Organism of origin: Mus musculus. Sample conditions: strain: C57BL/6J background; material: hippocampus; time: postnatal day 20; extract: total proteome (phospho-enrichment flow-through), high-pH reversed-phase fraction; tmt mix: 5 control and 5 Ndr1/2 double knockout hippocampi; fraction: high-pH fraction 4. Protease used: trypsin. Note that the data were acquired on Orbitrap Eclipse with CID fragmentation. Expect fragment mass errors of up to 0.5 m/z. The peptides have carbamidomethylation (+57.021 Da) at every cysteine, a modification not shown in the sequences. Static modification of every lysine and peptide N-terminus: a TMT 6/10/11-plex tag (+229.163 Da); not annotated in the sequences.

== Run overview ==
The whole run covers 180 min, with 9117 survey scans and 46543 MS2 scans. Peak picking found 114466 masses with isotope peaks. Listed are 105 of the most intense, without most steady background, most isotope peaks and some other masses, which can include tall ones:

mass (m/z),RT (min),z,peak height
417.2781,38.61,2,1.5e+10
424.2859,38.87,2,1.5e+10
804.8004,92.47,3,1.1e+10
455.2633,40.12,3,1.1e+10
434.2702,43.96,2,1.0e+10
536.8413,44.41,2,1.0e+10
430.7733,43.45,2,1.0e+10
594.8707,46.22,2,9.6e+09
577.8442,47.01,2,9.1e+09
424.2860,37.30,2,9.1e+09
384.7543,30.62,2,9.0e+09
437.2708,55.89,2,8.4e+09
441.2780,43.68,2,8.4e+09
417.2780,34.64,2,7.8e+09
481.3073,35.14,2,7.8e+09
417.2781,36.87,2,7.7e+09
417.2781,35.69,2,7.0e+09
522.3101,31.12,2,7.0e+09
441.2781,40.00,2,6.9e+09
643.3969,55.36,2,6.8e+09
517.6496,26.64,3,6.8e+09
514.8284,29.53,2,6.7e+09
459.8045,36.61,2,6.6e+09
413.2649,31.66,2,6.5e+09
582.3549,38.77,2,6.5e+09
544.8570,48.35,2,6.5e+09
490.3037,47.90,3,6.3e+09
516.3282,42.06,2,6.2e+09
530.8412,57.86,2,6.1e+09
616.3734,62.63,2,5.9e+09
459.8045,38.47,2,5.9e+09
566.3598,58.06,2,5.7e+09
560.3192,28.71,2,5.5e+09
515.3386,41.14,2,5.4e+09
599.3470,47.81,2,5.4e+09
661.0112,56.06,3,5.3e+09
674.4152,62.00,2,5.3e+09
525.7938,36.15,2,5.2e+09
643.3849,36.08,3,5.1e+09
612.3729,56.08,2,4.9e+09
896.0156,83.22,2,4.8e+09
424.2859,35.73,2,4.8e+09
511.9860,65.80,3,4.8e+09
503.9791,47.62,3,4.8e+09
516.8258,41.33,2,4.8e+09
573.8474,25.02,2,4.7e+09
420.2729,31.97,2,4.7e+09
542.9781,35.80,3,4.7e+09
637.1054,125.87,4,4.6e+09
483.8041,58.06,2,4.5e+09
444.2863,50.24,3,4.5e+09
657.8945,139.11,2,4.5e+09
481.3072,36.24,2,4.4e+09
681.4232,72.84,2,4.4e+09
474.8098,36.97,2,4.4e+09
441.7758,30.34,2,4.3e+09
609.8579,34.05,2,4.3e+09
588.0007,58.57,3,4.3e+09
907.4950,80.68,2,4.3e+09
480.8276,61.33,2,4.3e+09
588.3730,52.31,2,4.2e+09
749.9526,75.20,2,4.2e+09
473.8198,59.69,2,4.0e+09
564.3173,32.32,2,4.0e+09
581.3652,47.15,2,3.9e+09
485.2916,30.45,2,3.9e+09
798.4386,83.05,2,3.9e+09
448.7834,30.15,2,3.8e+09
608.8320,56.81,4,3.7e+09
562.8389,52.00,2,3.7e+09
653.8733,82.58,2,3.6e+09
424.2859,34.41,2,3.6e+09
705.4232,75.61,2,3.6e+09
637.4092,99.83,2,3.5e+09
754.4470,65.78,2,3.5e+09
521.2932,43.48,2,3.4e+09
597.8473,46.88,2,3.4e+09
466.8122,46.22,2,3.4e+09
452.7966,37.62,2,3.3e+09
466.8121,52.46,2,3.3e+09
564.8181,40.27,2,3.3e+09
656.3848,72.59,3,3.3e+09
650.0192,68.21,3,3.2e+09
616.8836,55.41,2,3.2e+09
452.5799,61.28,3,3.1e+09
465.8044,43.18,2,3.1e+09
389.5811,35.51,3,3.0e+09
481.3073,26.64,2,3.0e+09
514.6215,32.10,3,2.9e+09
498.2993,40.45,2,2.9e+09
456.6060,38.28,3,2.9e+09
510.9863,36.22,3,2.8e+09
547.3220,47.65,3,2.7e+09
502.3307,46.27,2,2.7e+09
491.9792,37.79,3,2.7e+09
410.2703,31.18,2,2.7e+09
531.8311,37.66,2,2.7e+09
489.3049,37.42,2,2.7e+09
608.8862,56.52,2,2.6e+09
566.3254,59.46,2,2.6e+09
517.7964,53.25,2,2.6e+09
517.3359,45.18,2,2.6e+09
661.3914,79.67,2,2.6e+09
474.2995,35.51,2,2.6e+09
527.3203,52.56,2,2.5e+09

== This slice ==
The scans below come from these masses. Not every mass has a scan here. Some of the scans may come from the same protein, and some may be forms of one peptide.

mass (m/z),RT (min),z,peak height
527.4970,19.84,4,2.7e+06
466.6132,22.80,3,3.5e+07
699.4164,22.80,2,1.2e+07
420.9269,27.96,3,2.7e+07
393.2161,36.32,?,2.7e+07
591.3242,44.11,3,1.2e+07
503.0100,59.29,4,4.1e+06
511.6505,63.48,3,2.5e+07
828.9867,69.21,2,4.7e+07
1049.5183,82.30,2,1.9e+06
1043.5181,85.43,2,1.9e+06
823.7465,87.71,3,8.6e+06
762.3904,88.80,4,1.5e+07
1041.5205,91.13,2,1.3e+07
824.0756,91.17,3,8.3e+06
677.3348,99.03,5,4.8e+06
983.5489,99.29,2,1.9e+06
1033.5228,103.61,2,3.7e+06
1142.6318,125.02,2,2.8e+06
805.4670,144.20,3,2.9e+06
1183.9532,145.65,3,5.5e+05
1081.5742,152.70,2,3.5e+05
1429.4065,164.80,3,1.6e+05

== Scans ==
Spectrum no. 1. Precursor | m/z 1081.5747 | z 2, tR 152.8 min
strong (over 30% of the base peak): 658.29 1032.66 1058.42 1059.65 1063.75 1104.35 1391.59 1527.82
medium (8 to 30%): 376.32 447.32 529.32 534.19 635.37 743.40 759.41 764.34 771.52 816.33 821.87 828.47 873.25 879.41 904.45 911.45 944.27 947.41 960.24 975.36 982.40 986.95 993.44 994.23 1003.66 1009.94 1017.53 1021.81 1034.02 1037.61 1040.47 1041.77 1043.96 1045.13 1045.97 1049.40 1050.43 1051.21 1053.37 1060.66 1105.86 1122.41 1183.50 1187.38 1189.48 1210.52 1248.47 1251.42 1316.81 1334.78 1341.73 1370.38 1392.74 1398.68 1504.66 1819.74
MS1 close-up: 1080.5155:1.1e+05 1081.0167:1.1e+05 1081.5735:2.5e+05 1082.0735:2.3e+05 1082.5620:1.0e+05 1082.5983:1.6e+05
Matches: {"LGEQ(deam)LGFEFFETSAK": 0.99}
Source protein: Ras-related protein Rab-3C (Rab3c, P62823)
Matched peaks: 376.32 y1, 447.32 y2, 534.19 y3, 635.37 y4, 764.34 y5, 911.45 y6, 1058.42 y7, 1187.38 y8, 1334.78 y9, 1391.59 y10, 1504.66 y11, 1819.74 y14, 529.32 b3, 658.29 b4, 771.52 b5, 828.47 b6, 975.36 b7, 1104.35 b8, 1251.42 b9, 1398.68 b10, 1527.82 b11, 1040.47 y7-H2O, 743.40 a5, 1392.74 y10 isotope

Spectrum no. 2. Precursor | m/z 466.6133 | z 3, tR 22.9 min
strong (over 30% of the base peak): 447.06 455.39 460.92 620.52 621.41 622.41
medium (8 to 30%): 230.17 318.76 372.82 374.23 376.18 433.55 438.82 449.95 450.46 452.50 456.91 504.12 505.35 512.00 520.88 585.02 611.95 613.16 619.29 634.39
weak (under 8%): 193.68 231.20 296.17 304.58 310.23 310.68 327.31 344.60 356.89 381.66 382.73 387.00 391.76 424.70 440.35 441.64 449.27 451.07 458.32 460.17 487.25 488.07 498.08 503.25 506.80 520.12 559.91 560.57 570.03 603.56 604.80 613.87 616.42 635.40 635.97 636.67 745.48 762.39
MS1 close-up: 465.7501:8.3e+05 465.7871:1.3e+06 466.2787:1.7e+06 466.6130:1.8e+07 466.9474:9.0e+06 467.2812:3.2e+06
Matches: {"RIHQEEK": 0.99}
Source protein: Septin-8 (Septin8, Q8CHH9)
Matched peaks: 376.18 y1, 505.35 y2, 634.39 y3, 762.39 y4, 450.46 y5²⁺, 506.80 y6²⁺, 318.76 b3²⁺, 447.06 b5²⁺, 512.00 b6²⁺, 616.42 y3-H2O, 372.82 y4-H2O²⁺, 460.92 parent-H2O³⁺, 635.40 y3 isotope

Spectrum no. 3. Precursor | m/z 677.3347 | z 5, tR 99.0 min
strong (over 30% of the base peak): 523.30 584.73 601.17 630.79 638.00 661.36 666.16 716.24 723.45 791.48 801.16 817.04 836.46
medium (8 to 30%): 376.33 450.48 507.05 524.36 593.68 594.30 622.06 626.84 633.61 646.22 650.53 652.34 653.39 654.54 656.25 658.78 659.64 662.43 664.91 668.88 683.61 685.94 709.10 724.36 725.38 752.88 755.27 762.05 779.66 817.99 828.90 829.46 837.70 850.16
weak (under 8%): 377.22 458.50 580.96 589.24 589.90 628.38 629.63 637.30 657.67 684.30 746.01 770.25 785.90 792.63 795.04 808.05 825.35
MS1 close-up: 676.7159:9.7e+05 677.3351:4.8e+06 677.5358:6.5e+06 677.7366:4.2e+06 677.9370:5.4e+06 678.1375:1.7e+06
Matches: not identified

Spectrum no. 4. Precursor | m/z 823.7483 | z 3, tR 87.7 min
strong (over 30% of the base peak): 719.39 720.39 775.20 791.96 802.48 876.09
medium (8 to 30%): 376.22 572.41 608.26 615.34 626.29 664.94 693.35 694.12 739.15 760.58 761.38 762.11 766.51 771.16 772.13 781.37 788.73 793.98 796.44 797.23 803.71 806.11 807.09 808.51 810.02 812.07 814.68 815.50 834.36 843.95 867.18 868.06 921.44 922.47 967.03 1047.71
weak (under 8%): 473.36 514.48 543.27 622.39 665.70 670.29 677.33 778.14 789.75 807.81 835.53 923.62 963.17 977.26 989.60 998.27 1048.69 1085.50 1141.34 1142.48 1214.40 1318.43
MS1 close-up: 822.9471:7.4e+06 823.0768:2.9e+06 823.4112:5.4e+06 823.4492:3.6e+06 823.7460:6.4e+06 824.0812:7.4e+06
Matches: {"CVHLAAM(ox)DANGYSDPFVK": 0.99}
Source protein: Rabphilin-3A (Rph3a, P47708)
Matched peaks: 376.22 y1, 622.39 y3, 719.39 y4, 834.36 y5, 921.44 y6, 626.29 b3, 739.15 b4, 572.41 b8²⁺, 1214.40 b9, 664.94 b10²⁺, 693.35 b11²⁺, 775.20 b12²⁺, 876.09 b14²⁺, 1047.71 b17²⁺, 608.26 b3-H2O or b9²⁺, 720.39 y4 isotope

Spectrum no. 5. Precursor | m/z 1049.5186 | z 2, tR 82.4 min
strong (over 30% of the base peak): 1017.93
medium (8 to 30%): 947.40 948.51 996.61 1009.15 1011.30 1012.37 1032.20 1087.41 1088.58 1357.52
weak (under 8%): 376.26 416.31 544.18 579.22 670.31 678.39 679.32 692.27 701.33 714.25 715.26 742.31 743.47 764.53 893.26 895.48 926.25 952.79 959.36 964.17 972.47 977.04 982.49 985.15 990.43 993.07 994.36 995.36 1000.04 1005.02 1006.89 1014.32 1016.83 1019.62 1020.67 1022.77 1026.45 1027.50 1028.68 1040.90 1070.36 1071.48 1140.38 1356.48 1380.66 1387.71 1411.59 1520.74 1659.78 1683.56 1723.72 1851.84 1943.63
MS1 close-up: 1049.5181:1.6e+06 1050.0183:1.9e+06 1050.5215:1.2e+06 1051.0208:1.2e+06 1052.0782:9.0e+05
Matches: {"W(ox)M(ox)YPGDGPLQSNDK": 0.35}
Source protein: Rabphilin-3A (Rph3a, P47708), if the peptide is right
Matched peaks: 376.26 y1, 692.27 y4, 1087.41 y8, 1356.48 y11, 742.31 b3, 1011.30 b6, 994.36 b6-NH3, 714.25 a3, 995.36 b6-NH3 isotope

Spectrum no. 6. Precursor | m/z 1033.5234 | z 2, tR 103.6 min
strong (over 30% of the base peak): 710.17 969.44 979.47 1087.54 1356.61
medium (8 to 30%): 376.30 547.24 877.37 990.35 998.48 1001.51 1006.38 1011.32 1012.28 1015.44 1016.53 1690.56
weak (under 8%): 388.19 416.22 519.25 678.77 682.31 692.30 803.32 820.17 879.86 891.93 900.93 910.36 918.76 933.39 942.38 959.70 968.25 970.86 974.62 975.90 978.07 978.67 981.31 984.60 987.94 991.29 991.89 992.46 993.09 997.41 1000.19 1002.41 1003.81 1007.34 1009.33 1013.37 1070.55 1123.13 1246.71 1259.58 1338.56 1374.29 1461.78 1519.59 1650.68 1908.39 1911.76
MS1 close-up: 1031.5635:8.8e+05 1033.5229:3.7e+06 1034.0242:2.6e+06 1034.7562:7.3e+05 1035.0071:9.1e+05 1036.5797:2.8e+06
Matches: {"WMYPGDGPLQSNDK": 0.98}
Source protein: Rabphilin-3A (Rph3a, P47708)
Matched peaks: 376.30 y1, 933.39 y6, 1087.54 y8, 1259.58 y10, 1356.61 y11, 678.77 y11²⁺, 1519.59 y12, 1650.68 y13, 416.22 b1, 547.24 b2, 710.17 b3, 979.47 b6, 1246.71 b9, 1461.78 b11, 1690.56 b13, 803.32 y5-NH3, 1070.55 y8-NH3, 1338.56 y11-H2O, 388.19 a1, 519.25 a2, 682.31 a3

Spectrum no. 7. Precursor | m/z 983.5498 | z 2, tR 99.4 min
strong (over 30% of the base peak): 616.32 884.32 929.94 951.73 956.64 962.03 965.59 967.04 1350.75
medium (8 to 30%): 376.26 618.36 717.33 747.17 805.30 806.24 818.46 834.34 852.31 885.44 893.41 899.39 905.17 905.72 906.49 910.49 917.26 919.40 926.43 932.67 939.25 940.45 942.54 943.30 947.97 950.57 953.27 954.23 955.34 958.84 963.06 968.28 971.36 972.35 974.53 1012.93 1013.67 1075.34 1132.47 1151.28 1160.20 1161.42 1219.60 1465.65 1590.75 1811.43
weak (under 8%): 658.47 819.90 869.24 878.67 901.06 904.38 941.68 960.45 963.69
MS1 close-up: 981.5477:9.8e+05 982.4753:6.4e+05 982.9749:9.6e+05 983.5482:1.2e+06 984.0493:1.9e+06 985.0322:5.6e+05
Matches: {"TAVDMSGGTVTVLEK": 0.99}
Source protein: Neurotrophic factor BDNF precursor form (Bdnf, P21237)
Matched peaks: 376.26 y1, 618.36 y3, 717.33 y4, 818.46 y5, 917.26 y6, 1075.34 y8, 1132.47 y9, 1219.60 y10, 1350.75 y11, 1465.65 y12, 616.32 b4, 747.17 b5, 834.34 b6, 1590.75 b14, 899.39 y6-H2O, 806.24 a6, 974.53 parent-H2O²⁺

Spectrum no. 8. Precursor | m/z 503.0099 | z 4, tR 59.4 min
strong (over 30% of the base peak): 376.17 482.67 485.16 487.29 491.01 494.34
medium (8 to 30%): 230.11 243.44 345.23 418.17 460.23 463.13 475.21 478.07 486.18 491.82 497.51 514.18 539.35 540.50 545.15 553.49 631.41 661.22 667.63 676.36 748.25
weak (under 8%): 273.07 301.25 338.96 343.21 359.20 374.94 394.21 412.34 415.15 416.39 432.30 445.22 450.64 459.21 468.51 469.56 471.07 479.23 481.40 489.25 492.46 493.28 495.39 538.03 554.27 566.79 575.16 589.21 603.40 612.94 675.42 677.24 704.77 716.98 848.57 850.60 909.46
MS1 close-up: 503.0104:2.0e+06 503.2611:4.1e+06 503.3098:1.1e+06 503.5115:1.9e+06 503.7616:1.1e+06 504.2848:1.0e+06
Matches: {"FHSM(ox)DELVEHYK": 0.99}
Source protein: Cytoplasmic protein NCK2 (Nck2, O55033)
Matched peaks: 376.17 y1, 539.35 y2, 676.36 y3, 631.41 y8²⁺, 704.77 y9²⁺, 514.18 b2, 553.49 b7²⁺, 667.63 b9²⁺, 491.01 b10³⁺, 359.20 y1-NH3, 545.15 y11³⁺ or b11³⁺, 748.25 b4 or y10²⁺, 540.50 y2 isotope, 677.24 y3 isotope

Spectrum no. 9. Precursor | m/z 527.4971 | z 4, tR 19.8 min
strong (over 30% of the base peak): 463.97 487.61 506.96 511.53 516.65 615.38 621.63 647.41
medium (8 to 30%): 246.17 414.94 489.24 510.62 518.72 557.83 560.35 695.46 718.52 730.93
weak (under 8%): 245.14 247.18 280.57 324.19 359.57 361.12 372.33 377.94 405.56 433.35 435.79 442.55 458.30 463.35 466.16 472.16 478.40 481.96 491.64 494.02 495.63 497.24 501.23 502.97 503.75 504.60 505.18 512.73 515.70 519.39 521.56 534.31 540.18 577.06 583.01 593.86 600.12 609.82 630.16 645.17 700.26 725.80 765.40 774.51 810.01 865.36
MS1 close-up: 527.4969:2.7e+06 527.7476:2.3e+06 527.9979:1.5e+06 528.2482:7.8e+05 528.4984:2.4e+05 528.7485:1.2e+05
Matches: {"MRHEAPM(diox)QM(ox)ASAQDAR": 0.60, "M(diox)RHEAPMQM(ox)ASAQDAR": 0.25}
These differ only in where the modification sits.
Source protein: Ras-related protein Rab-3C (Rab3c, P62823)
Matched peaks (top candidate): 246.17 y2, 489.24 y4, 560.35 y5, 647.41 y6, 324.19 y6²⁺, 433.35 y8²⁺, 497.24 y9²⁺, 557.83 b7²⁺, 414.94 b8³⁺, 695.46 b9²⁺, 463.97 b9³⁺, 730.93 b10²⁺, 487.61 b10³⁺, 774.51 b11²⁺, 516.65 b11³⁺, 810.01 b12²⁺, 700.26 y7-H2O, 621.63 b14³⁺ or b8²⁺, 718.52 y7 or y13-H2O²⁺

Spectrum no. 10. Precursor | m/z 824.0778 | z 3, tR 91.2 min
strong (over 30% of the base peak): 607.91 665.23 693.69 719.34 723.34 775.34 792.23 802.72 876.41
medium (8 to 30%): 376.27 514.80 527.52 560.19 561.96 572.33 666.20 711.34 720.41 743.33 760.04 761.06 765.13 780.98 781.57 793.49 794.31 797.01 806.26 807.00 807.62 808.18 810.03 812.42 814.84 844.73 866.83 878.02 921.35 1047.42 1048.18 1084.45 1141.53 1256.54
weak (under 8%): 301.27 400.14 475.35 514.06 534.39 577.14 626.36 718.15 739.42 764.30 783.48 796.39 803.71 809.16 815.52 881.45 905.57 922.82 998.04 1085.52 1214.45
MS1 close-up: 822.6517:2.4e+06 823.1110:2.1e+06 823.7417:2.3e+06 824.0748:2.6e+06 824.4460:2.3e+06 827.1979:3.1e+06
Compared with scan 4, the neutral mass is about 0.99 Da heavier. Shared peaks include scan 4's b10²⁺, b11²⁺, b12²⁺, b14²⁺, b17²⁺, y1, y4 and y6.
Matches: {"CVHLAAM(ox)DAN(deam)GYSDPFVK": 0.98}
Source protein: Rabphilin-3A (Rph3a, P47708)
Matched peaks: 376.27 y1, 475.35 y2, 719.34 y4, 921.35 y6, 1084.45 y7, 1141.53 y8, 1256.54 y9, 866.83 y14²⁺, 922.82 y15²⁺, 626.36 b3, 739.42 b4, 881.45 b6, 514.80 b7²⁺, 572.33 b8²⁺, 1214.45 b9, 607.91 b9²⁺, 665.23 b10²⁺, 693.69 b11²⁺, 775.34 b12²⁺, 876.41 b14²⁺, 1048.18 b17²⁺, 792.23 b5-H2O, 711.34 a4, 720.41 y4 isotope, 1085.52 y7 isotope

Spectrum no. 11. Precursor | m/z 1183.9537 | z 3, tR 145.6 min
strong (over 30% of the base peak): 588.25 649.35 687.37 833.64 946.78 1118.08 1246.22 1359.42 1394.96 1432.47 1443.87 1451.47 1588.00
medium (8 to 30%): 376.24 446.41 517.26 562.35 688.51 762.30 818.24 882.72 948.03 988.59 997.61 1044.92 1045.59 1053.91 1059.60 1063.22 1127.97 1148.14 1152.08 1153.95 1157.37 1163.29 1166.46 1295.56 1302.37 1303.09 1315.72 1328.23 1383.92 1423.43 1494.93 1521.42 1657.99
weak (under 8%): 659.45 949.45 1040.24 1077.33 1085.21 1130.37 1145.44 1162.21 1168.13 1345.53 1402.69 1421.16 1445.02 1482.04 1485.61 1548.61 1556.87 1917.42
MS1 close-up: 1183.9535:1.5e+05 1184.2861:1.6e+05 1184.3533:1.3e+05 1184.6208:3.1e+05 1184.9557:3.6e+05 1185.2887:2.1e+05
Matches: {"SEAAVPPWVESHDEETIQQQILALSADK": 0.99}
Source protein: Synapse-associated protein 1 (Syap1, Q9D5V6)
Matched peaks: 376.24 y1, 562.35 y3, 649.35 y4, 762.30 y5, 833.64 y6, 1059.60 y8, 1315.72 y10, 1443.87 y11, 1556.87 y12, 1657.99 y13, 1127.97 y18²⁺, 1383.92 y22²⁺, 1432.47 y23²⁺, 1482.04 y24²⁺, 517.26 b3, 588.25 b4, 687.37 b5, 1295.56 b10, 818.24 b13²⁺, 882.72 b14²⁺, 946.78 b15²⁺, 997.61 b16²⁺, 1053.91 b17²⁺, 1118.08 b18²⁺, 1246.22 b20²⁺, 1303.09 b21²⁺, 1359.42 b22²⁺, 1394.96 b23²⁺, 1451.47 b24²⁺, 1494.93 b25²⁺, 1588.00 b27²⁺, 1423.43 y23-H2O²⁺, 1044.92 b17-H2O²⁺, 1485.61 b25-H2O²⁺, 1521.42 b26-H2O²⁺, 659.45 a5, 988.59 b16-H2O²⁺ or y24³⁺, 688.51 b5 isotope, 1445.02 y11 isotope

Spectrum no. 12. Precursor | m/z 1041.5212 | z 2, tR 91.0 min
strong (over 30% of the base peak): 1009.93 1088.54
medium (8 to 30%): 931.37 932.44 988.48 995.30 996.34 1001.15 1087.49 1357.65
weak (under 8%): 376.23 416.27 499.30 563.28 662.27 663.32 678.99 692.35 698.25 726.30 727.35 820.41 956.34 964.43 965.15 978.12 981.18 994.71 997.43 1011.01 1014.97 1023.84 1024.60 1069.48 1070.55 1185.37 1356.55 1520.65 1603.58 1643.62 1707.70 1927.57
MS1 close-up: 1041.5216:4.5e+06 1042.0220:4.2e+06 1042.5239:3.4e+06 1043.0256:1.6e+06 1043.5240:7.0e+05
Relative to scan 6, the neutral mass is about 16.00 Da heavier. The peaks in common include that scan's y1, y8 and y11. Moved by the same mass: scan 6's b2 to 563.28, b3 to 726.30, b6 to 995.30.
Matches: {"WM(ox)YPGDGPLQSNDK": 0.99}
Source protein: Rabphilin-3A (Rph3a, P47708)
Matched peaks: 376.23 y1, 692.35 y4, 820.41 y5, 1087.49 y8, 1356.55 y11, 563.28 b2, 726.30 b3, 995.30 b6, 727.35 b3 isotope

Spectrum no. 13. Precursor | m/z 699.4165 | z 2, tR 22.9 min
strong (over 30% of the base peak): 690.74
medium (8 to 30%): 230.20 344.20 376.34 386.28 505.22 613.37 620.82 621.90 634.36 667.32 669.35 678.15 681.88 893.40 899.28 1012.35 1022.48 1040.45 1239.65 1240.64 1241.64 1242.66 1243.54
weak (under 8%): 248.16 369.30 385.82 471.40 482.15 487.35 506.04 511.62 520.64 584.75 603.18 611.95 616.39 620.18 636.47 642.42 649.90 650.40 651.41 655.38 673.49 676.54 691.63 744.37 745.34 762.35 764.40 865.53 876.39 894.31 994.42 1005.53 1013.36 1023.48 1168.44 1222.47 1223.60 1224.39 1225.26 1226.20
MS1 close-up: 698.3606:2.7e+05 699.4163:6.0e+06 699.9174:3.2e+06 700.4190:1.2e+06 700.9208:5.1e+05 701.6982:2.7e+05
Same neutral mass as scan 2, in a different charge state and at about the same time. Shared peaks include that scan's y1, y2, y3 and y4.
Matches: {"RIHQEEK": 0.99}
Source protein: Septin-8 (Septin8, Q8CHH9)
Matched peaks: 376.34 y1, 505.22 y2, 634.36 y3, 762.35 y4, 899.28 y5, 1012.35 y6, 386.28 b1, 636.47 b3, 764.40 b4, 893.40 b5, 1022.48 b6, 487.35 y2-H2O, 616.39 y3-H2O, 744.37 y4-H2O, 482.15 b2-NH3, 876.39 b5-NH3, 1005.53 b6-NH3, 865.53 a5, 690.74 parent-H2O²⁺, 506.04 y2 isotope, 894.31 b5 isotope, 1013.36 y6 isotope, 1023.48 b6 isotope

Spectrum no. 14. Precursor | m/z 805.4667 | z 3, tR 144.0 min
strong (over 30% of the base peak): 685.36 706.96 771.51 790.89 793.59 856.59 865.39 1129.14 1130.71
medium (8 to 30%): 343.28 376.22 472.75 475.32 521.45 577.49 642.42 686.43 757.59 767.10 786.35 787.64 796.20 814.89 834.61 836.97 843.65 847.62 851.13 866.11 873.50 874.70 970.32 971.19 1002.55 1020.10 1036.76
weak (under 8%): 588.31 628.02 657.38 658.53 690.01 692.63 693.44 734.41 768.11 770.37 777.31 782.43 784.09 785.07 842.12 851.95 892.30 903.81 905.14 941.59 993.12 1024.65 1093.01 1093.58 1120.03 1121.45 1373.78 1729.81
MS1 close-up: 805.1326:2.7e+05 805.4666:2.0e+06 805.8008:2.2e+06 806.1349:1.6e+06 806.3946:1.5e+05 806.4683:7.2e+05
Matches: {"LSQVLRDLEEESTPIVK": 0.99}
Source protein: Endoplasmic reticulum transmembrane helix translocase (Atp13a1, Q9EPE9)
Matched peaks: 376.22 y1, 475.32 y2, 588.31 y3, 685.36 y4, 786.35 y5, 873.50 y6, 1002.55 y7, 1373.78 y10, 993.12 y15²⁺, 1036.76 y16²⁺, 343.28 b1, 657.38 b4, 770.37 b5, 521.45 b7²⁺, 642.42 b9²⁺, 706.96 b10²⁺, 771.51 b11²⁺, 814.89 b12²⁺, 1729.81 b13, 865.39 b13²⁺, 970.32 b15²⁺, 1020.10 b16²⁺, 1024.65 b7-NH3, 856.59 b13-H2O²⁺, 905.14 b14-H2O²⁺, 686.43 y4 isotope

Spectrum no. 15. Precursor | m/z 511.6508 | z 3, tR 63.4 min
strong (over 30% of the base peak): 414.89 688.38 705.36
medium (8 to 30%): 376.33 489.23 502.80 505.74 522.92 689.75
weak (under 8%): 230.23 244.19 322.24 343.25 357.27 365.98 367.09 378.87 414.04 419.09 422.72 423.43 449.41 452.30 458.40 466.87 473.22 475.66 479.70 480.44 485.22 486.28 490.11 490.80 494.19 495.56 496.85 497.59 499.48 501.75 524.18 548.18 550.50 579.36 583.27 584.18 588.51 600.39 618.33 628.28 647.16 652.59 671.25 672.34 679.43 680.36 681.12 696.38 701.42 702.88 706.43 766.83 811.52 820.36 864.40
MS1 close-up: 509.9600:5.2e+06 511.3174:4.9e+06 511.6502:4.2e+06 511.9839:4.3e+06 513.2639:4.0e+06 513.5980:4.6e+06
Matches: {"TRLLDSEIK": 0.99}
Source protein: 26S proteasome regulatory subunit 6A (Psmc3, O88685)
Matched peaks: 376.33 y1, 489.23 y2, 618.33 y3, 705.36 y4, 357.27 b4²⁺, 414.89 b5²⁺, 522.92 b7²⁺, 579.36 b8²⁺, 688.38 y4-NH3, 583.27 b3-NH3, 505.74 parent-H2O³⁺, 490.11 y2 isotope, 584.18 b3-NH3 isotope, 706.43 y4 isotope

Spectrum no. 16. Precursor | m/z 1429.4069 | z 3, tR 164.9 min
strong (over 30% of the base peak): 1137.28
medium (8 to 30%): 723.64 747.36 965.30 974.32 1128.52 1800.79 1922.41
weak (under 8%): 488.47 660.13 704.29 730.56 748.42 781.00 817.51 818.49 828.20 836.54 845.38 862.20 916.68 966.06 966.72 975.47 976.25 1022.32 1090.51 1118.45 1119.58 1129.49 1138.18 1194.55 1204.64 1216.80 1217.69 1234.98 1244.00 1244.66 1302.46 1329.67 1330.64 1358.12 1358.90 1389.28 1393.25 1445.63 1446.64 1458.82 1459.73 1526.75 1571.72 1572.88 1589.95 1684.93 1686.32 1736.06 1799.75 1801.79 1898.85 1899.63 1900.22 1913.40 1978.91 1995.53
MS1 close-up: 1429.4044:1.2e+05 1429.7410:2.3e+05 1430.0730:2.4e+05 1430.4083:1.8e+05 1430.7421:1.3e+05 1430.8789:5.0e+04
Matches: {"TLPYLVSNVIELLDVDPNDQEEDGANIDLDSQRK": 0.99}
Source protein: 26S proteasome regulatory subunit 6A (Psmc3, O88685)
Matched peaks: 747.36 y4, 488.47 y6²⁺, 1090.51 y7, 1445.63 y11, 723.64 y11²⁺, 781.00 y12²⁺, 974.32 y15²⁺, 1137.28 y18²⁺, 1194.55 y19²⁺, 1244.00 y20²⁺, 1358.12 y22²⁺, 1922.41 y32²⁺, 704.29 b4, 817.51 b5, 1216.80 b9, 1329.67 b10, 1458.82 b11, 1571.72 b12, 1684.93 b13, 1799.75 b14, 1898.85 b15, 1800.79 y14-H2O, 1526.75 y25-H2O²⁺, 1128.52 y18-NH3²⁺ or y18-H2O²⁺, 748.42 y4 isotope, 1217.69 b9 isotope, 1330.64 b10 isotope, 1446.64 y11 isotope, 1459.73 b11 isotope, 1572.88 b12 isotope

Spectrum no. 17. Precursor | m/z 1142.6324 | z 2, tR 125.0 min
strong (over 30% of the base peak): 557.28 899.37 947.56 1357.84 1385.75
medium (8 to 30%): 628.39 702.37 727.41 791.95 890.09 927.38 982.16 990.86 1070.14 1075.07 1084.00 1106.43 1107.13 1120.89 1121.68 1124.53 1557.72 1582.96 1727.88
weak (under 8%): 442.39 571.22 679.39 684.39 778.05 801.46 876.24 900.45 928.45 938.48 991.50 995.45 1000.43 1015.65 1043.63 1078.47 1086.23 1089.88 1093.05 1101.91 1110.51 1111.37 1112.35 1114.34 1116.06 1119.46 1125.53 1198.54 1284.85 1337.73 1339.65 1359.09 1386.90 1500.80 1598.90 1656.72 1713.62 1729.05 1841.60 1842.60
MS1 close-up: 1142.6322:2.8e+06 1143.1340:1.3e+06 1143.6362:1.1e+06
Matches: {"LVDAVGDTKPQPVDSWV": 0.99}
Source protein: Splicing regulator ARVCF (Arvcf, P98203)
Matched peaks: 702.37 y6, 927.38 y8, 1385.75 y10, 1500.80 y11, 1557.72 y12, 1656.72 y13, 1727.88 y14, 442.39 b2, 557.28 b3, 628.39 b4, 727.41 b5, 899.37 b7, 1000.43 b8, 1357.84 b9, 679.39 b9²⁺, 1582.96 b11, 791.95 b11²⁺, 890.09 b13²⁺, 947.56 b14²⁺, 1084.00 b16²⁺, 982.16 b15-H2O²⁺, 1075.07 b16-H2O²⁺, 900.45 b7 isotope, 928.45 y8 isotope, 1386.90 y10 isotope, 1729.05 y14 isotope

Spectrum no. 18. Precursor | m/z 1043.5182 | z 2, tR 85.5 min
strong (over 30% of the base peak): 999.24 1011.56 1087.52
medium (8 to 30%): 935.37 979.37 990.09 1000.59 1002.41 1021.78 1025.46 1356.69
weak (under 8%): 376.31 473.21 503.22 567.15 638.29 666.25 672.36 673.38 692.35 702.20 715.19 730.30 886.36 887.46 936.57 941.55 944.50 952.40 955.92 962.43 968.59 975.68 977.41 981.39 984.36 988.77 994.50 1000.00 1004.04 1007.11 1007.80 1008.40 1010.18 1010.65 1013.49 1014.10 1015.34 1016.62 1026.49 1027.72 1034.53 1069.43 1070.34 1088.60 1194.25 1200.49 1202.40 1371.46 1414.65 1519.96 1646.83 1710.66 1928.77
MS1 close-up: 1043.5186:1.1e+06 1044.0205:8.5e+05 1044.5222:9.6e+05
Matches: {"W(kyn)M(ox)YPGDGPLQSNDK": 0.40}
Source protein: Rabphilin-3A (Rph3a, P47708), if the peptide is right
Matched peaks: 376.31 y1, 692.35 y4, 1087.52 y8, 1356.69 y11, 567.15 b2, 730.30 b3, 999.24 b6, 1710.66 b13, 473.21 y2-H2O, 1069.43 y8-H2O, 981.39 b6-H2O, 1034.53 parent-H2O²⁺, 1070.34 y8-H2O isotope, 1088.60 y8 isotope

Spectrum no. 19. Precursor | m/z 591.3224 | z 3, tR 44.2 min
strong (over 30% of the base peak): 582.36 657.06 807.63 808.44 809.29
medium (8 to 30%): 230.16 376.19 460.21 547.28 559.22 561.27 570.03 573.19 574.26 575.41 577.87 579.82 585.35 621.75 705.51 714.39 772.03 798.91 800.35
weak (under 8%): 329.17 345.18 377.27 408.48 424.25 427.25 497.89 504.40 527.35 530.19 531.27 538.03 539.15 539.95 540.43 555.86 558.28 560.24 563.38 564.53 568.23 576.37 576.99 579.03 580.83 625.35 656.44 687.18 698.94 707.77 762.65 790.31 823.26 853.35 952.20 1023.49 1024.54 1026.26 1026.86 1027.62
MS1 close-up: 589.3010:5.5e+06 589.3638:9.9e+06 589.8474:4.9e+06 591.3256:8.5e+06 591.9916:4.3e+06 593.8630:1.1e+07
Matches: {"DDASCFGGKK": 0.99}
Source protein: Splicing regulator ARVCF (Arvcf, P98203)
Matched peaks: 376.19 y1, 497.89 y5²⁺, 577.87 y6²⁺, 621.75 y7²⁺, 657.06 y8²⁺, 714.39 y9²⁺, 345.18 b1, 460.21 b2, 698.94 b9²⁺, 705.51 y9-H2O²⁺, 585.35 parent-H2O³⁺

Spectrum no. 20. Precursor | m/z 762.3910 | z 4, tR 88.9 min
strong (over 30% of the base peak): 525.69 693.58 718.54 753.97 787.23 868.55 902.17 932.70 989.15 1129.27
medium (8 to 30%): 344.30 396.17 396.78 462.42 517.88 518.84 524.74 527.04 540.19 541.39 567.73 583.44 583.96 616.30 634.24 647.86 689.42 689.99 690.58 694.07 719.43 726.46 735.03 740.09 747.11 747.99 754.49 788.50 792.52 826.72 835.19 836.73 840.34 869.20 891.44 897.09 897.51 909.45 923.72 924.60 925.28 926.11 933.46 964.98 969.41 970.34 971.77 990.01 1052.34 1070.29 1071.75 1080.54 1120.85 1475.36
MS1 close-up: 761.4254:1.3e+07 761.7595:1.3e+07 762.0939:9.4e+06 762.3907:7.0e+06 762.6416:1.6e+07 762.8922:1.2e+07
Matches: {"NPVWNETLQYHGITEEDMQRK": 0.99}
Source protein: Rabphilin-3A (Rph3a, P47708)
Matched peaks: 396.17 y4²⁺, 689.99 y9²⁺, 718.54 y10²⁺, 787.23 y11²⁺, 868.55 y12²⁺, 932.70 y13²⁺, 989.15 y14²⁺, 693.58 y15³⁺, 902.17 y20³⁺, 344.30 b1, 540.19 b3, 726.46 b4, 840.34 b5, 969.41 b6, 1070.29 b7, 835.19 b12²⁺, 891.44 b13²⁺, 970.34 b6 isotope

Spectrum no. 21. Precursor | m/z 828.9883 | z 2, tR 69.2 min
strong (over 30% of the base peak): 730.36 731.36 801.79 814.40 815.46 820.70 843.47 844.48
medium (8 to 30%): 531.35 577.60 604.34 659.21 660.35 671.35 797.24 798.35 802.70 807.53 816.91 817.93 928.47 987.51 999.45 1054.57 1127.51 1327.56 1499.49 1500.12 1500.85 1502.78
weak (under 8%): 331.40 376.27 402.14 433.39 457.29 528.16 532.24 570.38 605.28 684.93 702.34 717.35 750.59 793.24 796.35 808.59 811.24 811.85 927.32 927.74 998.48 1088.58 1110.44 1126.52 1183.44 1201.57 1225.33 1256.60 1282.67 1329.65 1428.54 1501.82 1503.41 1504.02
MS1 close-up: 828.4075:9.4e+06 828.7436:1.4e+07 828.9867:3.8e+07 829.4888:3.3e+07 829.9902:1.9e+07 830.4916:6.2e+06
Matches: {"TAEQALPLGNGK": 0.99}
Source protein: Sodium- and chloride-dependent GABA transporter 3 (Slc6a11, P31650)
Matched peaks: 376.27 y1, 433.39 y2, 604.34 y4, 717.35 y5, 814.40 y6, 998.48 y8, 1126.52 y9, 402.14 b2, 531.35 b3, 659.21 b4, 730.36 b5, 843.47 b6, 702.34 a5, 815.46 a6, 532.24 b3 isotope, 605.28 y4 isotope

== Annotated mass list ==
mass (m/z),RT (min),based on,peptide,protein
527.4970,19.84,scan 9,MRHEAPM(diox)QM(ox)ASAQDAR (site uncertain),Rab3c
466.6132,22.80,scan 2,RIHQEEK,Septin8
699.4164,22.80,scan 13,RIHQEEK,Septin8
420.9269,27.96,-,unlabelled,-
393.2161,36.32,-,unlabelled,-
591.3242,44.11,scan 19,DDASCFGGKK,Arvcf
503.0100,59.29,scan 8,FHSM(ox)DELVEHYK,Nck2
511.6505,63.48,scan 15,TRLLDSEIK,Psmc3
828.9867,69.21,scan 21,TAEQALPLGNGK,Slc6a11
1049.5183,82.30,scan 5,W(ox)M(ox)YPGDGPLQSNDK (only a guess),"Rph3a, if the peptide is right"
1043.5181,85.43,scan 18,W(kyn)M(ox)YPGDGPLQSNDK (only a guess),"Rph3a, if the peptide is right"
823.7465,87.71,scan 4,CVHLAAM(ox)DANGYSDPFVK,Rph3a
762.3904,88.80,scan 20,NPVWNETLQYHGITEEDMQRK,Rph3a
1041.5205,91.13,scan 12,WM(ox)YPGDGPLQSNDK,Rph3a
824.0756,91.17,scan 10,CVHLAAM(ox)DAN(deam)GYSDPFVK,Rph3a
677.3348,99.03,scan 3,unlabelled,-
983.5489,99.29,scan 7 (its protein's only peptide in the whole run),TAVDMSGGTVTVLEK,Bdnf (rests on one peptide)
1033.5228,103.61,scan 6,WMYPGDGPLQSNDK,Rph3a
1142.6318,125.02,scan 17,LVDAVGDTKPQPVDSWV,Arvcf
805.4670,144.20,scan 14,LSQVLRDLEEESTPIVK,Atp13a1
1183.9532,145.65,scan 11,SEAAVPPWVESHDEETIQQQILALSADK,Syap1
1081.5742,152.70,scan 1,LGEQ(deam)LGFEFFETSAK,Rab3c
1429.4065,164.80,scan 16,TLPYLVSNVIELLDVDPNDQEEDGANIDLDSQRK,Psmc3

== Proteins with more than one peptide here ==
- Scans 1 and 9: 2 peptides of Ras-related protein Rab-3C (Rab3c, P62823). These scans cover residues 1-16 and 161-175 of its 227 residues.
- Scans 4, 6, 10, 12 and 20: 3 peptides of Rabphilin-3A (Rph3a, P47708). These scans cover residues 9-22, 443-463 and 561-578 of its 681 residues. Scans 5 and 18 may belong here too.
- Scans 15 and 16: 2 peptides of 26S proteasome regulatory subunit 6A (Psmc3, O88685). These scans cover residues 48-56 and 88-121 of its 442 residues.
- Scans 17 and 19: 2 peptides of Splicing regulator ARVCF (Arvcf, P98203). These scans cover residues 613-622 and 946-962 of its 962 residues.